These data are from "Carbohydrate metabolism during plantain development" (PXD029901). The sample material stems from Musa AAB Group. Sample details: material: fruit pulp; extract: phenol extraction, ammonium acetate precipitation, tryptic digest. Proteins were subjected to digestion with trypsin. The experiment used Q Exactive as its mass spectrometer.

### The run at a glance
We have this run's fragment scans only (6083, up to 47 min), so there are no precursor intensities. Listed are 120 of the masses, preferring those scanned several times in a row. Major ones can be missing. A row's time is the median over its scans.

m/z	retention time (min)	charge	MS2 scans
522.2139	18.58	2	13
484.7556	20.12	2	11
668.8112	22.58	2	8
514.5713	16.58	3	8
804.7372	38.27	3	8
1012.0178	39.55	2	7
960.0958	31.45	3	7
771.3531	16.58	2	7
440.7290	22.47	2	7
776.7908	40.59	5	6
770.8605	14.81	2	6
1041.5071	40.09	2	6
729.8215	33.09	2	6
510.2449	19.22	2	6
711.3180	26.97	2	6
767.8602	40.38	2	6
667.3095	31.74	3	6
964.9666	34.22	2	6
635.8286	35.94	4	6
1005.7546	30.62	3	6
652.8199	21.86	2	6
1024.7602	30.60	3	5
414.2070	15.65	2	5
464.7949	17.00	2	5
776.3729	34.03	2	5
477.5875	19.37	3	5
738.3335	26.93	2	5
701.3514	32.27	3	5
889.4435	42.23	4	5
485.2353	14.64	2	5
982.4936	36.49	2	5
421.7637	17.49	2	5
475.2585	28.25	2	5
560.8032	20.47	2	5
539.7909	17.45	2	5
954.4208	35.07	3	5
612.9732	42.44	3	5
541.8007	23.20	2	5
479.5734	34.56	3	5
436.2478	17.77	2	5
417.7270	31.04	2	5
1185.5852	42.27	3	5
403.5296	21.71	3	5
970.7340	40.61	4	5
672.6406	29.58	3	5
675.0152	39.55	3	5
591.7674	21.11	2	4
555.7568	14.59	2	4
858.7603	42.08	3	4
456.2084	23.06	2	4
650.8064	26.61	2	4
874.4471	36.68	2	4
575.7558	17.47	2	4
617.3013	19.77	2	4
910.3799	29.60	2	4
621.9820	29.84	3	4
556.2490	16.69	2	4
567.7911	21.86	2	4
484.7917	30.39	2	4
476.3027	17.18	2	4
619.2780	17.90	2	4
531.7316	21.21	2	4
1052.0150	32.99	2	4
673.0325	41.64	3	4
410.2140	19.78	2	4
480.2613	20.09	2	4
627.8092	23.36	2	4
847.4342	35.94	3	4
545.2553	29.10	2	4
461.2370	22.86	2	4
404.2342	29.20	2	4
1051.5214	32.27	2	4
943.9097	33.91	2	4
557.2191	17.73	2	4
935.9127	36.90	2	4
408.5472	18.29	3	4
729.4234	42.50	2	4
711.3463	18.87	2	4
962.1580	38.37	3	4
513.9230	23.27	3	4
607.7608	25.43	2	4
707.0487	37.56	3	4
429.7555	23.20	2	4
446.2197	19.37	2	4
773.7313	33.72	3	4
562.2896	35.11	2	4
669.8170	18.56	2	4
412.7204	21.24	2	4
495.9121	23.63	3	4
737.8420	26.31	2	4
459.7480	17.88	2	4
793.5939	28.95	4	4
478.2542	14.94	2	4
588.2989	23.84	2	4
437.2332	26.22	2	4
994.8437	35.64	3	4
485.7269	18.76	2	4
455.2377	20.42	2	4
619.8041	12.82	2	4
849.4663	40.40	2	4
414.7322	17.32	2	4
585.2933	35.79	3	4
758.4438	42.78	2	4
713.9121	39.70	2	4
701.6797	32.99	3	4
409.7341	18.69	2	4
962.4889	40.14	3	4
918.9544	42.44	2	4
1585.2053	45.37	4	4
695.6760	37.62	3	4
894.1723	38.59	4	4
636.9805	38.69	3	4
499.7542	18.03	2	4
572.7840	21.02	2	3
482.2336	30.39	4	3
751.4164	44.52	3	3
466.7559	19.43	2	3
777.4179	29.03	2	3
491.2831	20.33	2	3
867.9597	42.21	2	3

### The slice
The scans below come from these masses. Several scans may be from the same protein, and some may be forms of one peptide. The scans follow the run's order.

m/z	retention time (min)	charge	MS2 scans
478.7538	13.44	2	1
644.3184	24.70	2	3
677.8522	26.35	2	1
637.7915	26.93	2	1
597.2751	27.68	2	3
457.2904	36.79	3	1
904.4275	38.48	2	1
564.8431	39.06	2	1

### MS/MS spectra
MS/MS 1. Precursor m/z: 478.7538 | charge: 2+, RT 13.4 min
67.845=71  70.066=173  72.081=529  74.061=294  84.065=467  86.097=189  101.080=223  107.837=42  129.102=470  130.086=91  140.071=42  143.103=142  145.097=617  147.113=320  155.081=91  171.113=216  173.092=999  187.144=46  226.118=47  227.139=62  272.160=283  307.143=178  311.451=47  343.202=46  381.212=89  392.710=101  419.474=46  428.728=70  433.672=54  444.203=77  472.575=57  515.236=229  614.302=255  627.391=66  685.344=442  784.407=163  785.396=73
Sequence: TAVAVAHC[Carbamidomethyl]K
Estimated confidence: 0.99
From: 40S ribosomal protein S16 (GSMUA_204430.1, A0A804I7B0, Musa acuminata)
Fragment annotation: [(72.08, "V immonium"), (74.06, "a1"), (129.10, "y1-H2O"), (130.09, "y1-NH3"), (145.10, "a2"), (147.11, "y1"), (155.08, "b2-H2O"), (171.11, "internal AV"), (173.09, "b2"), (272.16, "b3"), (307.14, "y2"), (343.20, "b4"), (392.71, "y7^2+"), (444.20, "y3"), (515.24, "y4"), (614.30, "y5"), (685.34, "y6"), (784.41, "y7")]

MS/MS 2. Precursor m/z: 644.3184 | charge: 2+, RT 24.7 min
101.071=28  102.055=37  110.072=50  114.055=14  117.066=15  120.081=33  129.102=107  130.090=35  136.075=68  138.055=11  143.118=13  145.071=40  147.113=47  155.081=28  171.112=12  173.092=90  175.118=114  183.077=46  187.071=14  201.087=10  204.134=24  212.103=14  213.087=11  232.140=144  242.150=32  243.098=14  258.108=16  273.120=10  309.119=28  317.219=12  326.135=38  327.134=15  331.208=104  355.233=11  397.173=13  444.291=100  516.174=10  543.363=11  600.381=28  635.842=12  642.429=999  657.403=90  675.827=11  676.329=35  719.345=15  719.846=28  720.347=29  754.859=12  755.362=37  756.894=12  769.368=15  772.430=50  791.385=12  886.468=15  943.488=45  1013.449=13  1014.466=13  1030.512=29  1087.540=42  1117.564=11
Sequence: EAGSGNDGGVIVGR
Estimated confidence: 0.99
From: (wild Malaysian banana) hypothetical protein (GSMUA_270910.1, A0A8D6ZYM9, Musa acuminata)
Fragment annotation: [(102.06, "a1"), (173.09, "a2"), (175.12, "y1"), (183.08, "b2-H2O"), (201.09, "b2"), (232.14, "y2"), (258.11, "b3"), (273.12, "internal AGSG"), (331.21, "y3"), (444.29, "y4"), (543.36, "y5"), (600.38, "y6"), (657.40, "y7"), (772.43, "y8"), (886.47, "y9"), (943.49, "y10"), (1087.54, "y12")]

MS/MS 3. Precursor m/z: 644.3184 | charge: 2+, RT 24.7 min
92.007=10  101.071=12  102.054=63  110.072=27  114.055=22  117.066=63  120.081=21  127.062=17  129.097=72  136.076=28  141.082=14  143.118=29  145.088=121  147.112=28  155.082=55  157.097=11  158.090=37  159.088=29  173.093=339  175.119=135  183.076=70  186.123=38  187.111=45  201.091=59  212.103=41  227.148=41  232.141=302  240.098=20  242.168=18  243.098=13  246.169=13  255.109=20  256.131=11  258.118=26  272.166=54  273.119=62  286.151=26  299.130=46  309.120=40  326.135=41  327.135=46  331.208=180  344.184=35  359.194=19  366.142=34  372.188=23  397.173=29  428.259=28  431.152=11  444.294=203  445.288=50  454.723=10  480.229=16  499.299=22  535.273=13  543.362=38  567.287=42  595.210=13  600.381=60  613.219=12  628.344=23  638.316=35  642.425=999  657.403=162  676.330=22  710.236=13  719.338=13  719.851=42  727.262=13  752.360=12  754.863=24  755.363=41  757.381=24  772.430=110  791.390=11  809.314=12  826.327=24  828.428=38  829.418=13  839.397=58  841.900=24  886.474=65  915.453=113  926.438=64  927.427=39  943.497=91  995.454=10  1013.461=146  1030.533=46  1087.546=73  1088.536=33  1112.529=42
The same precursor as scan 2 and at about the same time. Recurring here: that scan's y4, y5, y6, y7, y8, y9, y10 and y12.
Sequence: EAGSGNDGGVIVGR
Estimated confidence: 0.99
From: (wild Malaysian banana) hypothetical protein (GSMUA_270910.1, A0A8D6ZYM9, Musa acuminata)
Fragment annotation: [(102.05, "a1"), (158.09, "y1-NH3"), (173.09, "a2"), (175.12, "y1"), (183.08, "b2-H2O"), (232.14, "y2"), (240.10, "b3-H2O"), (273.12, "internal AGSG"), (331.21, "y3"), (444.29, "y4"), (535.27, "y12-H2O^2+"), (543.36, "y5"), (600.38, "y6"), (613.22, "b7-H2O"), (657.40, "y7"), (727.26, "b9-H2O"), (772.43, "y8"), (826.33, "b10-H2O"), (886.47, "y9"), (943.50, "y10"), (1030.53, "y11"), (1087.55, "y12")]

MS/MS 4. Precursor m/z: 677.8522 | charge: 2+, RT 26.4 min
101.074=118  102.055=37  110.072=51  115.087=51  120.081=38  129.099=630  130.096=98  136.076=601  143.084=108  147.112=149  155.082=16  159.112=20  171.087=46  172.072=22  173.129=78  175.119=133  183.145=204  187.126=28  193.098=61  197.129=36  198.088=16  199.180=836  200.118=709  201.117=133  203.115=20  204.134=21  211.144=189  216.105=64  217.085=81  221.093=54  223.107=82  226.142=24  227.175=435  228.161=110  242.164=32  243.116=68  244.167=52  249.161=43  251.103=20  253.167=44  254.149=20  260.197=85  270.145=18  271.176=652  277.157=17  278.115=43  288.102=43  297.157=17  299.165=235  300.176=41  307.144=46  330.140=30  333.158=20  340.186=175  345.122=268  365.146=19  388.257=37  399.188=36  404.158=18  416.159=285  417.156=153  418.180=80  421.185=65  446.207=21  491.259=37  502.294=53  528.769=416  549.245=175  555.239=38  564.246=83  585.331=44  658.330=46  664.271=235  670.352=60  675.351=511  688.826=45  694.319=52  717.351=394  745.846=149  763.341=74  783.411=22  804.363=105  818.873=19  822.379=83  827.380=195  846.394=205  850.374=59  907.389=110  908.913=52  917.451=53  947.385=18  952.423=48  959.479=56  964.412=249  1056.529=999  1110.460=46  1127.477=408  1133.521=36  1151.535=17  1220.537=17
Sequence: AAGVPIEPESQTR
Estimated confidence: 0.99
From: phosphomevalonate kinase (GSMUA_348910.1, A0A804K714, Musa acuminata)
Fragment annotation: [(102.06, "E immonium"), (115.09, "a2"), (175.12, "y1"), (491.26, "y4"), (528.77, "y9^2+"), (717.35, "y6"), (846.39, "y7"), (959.48, "y8"), (1056.53, "y9")]

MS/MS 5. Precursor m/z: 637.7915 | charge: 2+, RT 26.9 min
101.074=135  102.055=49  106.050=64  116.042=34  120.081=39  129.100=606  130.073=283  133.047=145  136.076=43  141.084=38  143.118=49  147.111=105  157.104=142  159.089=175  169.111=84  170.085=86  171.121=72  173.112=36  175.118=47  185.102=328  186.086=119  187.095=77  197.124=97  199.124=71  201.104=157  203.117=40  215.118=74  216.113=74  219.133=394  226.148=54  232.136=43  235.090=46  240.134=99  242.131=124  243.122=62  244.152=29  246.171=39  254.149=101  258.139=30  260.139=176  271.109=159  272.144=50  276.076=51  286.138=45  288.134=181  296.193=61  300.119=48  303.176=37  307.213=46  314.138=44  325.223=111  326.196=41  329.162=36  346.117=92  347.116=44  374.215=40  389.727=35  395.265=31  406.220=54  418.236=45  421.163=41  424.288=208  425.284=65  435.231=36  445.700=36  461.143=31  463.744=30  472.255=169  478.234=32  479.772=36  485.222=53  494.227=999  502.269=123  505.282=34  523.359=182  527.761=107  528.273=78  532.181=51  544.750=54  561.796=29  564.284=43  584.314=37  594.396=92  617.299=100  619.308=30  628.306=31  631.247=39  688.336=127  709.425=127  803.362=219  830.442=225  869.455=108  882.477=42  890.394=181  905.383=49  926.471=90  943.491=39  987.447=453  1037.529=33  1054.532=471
Sequence: no reliable match
A peptide near this m/z would explain some peaks: KPVVVADC[Carbamidomethyl]GQLS, charge 2, m/z 636.83; its peaks: y1 106.05, y2 219.13, b3 325.22, b5 523.36, b6 594.40, b7 709.43, b8 869.46, b9 926.47, b10 1054.53

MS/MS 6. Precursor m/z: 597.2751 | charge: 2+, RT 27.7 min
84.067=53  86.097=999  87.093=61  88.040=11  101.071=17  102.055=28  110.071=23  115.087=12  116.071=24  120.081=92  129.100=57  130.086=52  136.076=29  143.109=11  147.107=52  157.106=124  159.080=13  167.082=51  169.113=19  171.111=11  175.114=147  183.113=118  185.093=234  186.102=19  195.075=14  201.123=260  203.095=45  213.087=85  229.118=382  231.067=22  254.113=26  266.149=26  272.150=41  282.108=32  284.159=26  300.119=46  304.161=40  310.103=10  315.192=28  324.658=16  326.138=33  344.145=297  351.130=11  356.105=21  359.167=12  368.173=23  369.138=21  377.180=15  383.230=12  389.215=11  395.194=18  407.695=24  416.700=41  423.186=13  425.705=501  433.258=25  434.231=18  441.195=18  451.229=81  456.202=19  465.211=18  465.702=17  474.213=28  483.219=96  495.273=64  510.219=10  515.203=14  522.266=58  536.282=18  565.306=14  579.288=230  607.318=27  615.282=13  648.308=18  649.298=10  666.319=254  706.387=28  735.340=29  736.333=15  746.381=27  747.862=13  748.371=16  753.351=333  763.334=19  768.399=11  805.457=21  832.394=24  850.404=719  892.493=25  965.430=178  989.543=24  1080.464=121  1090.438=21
Sequence: LDDPSSGAFER
Estimated confidence: 0.99
From: (wild Malaysian banana) hypothetical protein (GSMUA_279050.1, A0A8D7F436, Musa acuminata)
Fragment annotation: [(86.10, "L/I immonium"), (88.04, "D immonium"), (102.06, "E immonium"), (120.08, "F immonium"), (157.11, "y1-H2O"), (167.08, "internal PS-H2O"), (185.09, "internal PS"), (201.12, "a2"), (213.09, "internal DP"), (229.12, "b2"), (282.11, "internal DPS-H2O"), (300.12, "internal DPS"), (304.16, "y2"), (324.66, "y6-H2O^2+"), (344.15, "b3"), (368.17, "y7-H2O^2+"), (377.18, "y7^2+"), (416.70, "y8-H2O^2+"), (423.19, "b4-H2O"), (425.71, "y8^2+"), (441.20, "b4"), (451.23, "y3"), (474.21, "y9-H2O^2+"), (483.22, "y9^2+"), (510.22, "b5-H2O"), (522.27, "y4"), (579.29, "y5"), (648.31, "y6-H2O"), (649.30, "y6-NH3"), (666.32, "y6"), (735.34, "y7-H2O"), (753.35, "y7"), (832.39, "y8-H2O"), (850.40, "y8"), (965.43, "y9"), (1080.46, "y10")]

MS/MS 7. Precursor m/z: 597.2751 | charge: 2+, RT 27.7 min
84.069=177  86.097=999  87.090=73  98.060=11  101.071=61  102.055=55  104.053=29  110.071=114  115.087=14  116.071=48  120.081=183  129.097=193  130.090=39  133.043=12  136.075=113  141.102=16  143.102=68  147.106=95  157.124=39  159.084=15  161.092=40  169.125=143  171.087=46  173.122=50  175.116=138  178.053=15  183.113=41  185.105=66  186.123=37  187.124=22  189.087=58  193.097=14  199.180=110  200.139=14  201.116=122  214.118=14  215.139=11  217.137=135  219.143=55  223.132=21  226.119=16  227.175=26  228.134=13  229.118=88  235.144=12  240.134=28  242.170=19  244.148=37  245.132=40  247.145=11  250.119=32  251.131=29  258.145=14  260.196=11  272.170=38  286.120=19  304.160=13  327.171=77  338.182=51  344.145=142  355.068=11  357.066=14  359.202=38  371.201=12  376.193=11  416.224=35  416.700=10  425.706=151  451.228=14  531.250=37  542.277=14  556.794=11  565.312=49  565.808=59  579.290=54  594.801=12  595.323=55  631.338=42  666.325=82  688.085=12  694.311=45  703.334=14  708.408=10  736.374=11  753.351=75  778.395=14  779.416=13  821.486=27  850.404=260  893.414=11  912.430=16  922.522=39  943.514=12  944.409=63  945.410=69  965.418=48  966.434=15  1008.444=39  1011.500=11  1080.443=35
Same precursor as scan 6 and at about the same time. Recurring here: scan 6's y3, y5, y6, y7, y8, y8^2+, y9 and y10.
Sequence: LDDPSSGAFER
Estimated confidence: 0.99
From: (wild Malaysian banana) hypothetical protein (GSMUA_279050.1, A0A8D7F436, Musa acuminata)
Fragment annotation: [(86.10, "L/I immonium"), (102.06, "E immonium"), (120.08, "F immonium"), (175.12, "y1"), (229.12, "b2"), (304.16, "y2"), (344.15, "b3"), (416.70, "y8-H2O^2+"), (425.71, "y8^2+"), (451.23, "y3"), (579.29, "y5"), (666.33, "y6"), (753.35, "y7"), (850.40, "y8"), (965.42, "y9"), (1080.44, "y10")]

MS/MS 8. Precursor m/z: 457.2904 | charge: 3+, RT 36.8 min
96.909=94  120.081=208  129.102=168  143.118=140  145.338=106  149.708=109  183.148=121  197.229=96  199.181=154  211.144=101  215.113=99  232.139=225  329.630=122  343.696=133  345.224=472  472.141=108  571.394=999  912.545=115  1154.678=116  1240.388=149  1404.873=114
Sequence: LKAFEPILLLGR
Estimated confidence: 0.90
From: 40S ribosomal protein S16 (GSMUA_204430.1, A0A804I7B0, Musa acuminata)
Fragment annotation: [(120.08, "F immonium"), (183.15, "internal PI-CO"), (211.14, "internal PI"), (215.11, "y2-NH3"), (232.14, "y2"), (343.70, "b6^2+"), (345.22, "y3"), (571.39, "y5"), (912.55, "b8")]

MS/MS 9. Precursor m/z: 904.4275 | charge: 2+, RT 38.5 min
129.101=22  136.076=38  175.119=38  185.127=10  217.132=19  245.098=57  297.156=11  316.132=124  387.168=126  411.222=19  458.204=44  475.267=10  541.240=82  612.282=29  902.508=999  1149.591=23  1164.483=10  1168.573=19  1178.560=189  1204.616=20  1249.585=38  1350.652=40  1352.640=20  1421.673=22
Sequence: [Acetyl]-AMAAATAPVESVQC[Carbamidomethyl]FGR
Estimated confidence: 0.90
From: 40S ribosomal protein S16 (GSMUA_204430.1, A0A804I7B0, Musa acuminata)
Fragment annotation: [(175.12, "y1"), (245.10, "b2"), (316.13, "b3"), (387.17, "b4"), (458.20, "b5"), (541.24, "b6-H2O"), (612.28, "b7-H2O"), (1178.56, "y10"), (1249.59, "y11"), (1350.65, "y12"), (1421.67, "y13")]

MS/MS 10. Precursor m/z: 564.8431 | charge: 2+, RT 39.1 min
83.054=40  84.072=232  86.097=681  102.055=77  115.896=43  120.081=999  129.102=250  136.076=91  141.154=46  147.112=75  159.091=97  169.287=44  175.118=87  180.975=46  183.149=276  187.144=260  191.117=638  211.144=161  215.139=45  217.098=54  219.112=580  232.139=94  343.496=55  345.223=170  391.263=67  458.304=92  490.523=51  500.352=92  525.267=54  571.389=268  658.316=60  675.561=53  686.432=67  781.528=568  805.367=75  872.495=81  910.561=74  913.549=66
Compared with scan 8, the neutral mass is about 241.18 Da lighter. Shared peaks include that scan's y2, y3 and y5.
Sequence: AFEPILLLGR
Estimated confidence: 0.99
From: 40S ribosomal protein S16 (GSMUA_204430.1, A0A804I7B0, Musa acuminata)
Fragment annotation: [(86.10, "L/I immonium"), (102.06, "E immonium"), (120.08, "F immonium"), (175.12, "y1"), (183.15, "internal PI-CO"), (191.12, "a2"), (211.14, "internal PI"), (219.11, "b2"), (232.14, "y2"), (345.22, "y3"), (391.26, "y7^2+"), (458.30, "y4"), (571.39, "y5"), (781.53, "y7"), (910.56, "y8")]

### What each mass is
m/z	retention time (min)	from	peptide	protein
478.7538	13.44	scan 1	TAVAVAHC[Carbamidomethyl]K	40S ribosomal protein S16 (A0A804I7B0)
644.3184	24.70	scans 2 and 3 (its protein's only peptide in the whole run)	EAGSGNDGGVIVGR	(wild Malaysian banana) hypothetical protein (A0A8D6ZYM9) (rests on one peptide)
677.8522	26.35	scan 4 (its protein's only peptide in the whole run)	AAGVPIEPESQTR	phosphomevalonate kinase (A0A804K714) (rests on one peptide)
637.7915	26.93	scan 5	not assigned	-
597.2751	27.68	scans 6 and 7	LDDPSSGAFER	(wild Malaysian banana) hypothetical protein (A0A8D7F436)
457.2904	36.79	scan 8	LKAFEPILLLGR	40S ribosomal protein S16 (A0A804I7B0)
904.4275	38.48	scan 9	[Acetyl]-AMAAATAPVESVQC[Carbamidomethyl]FGR	40S ribosomal protein S16 (A0A804I7B0)
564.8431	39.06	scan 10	AFEPILLLGR	40S ribosomal protein S16 (A0A804I7B0)

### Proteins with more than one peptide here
- Scans 1, 8, 9 and 10: 4 peptides of 40S ribosomal protein S16 (GSMUA_204430.1, A0A804I7B0, Musa acuminata). These scans cover residues 2-18, 21-29 and 52-63 of its 149 residues.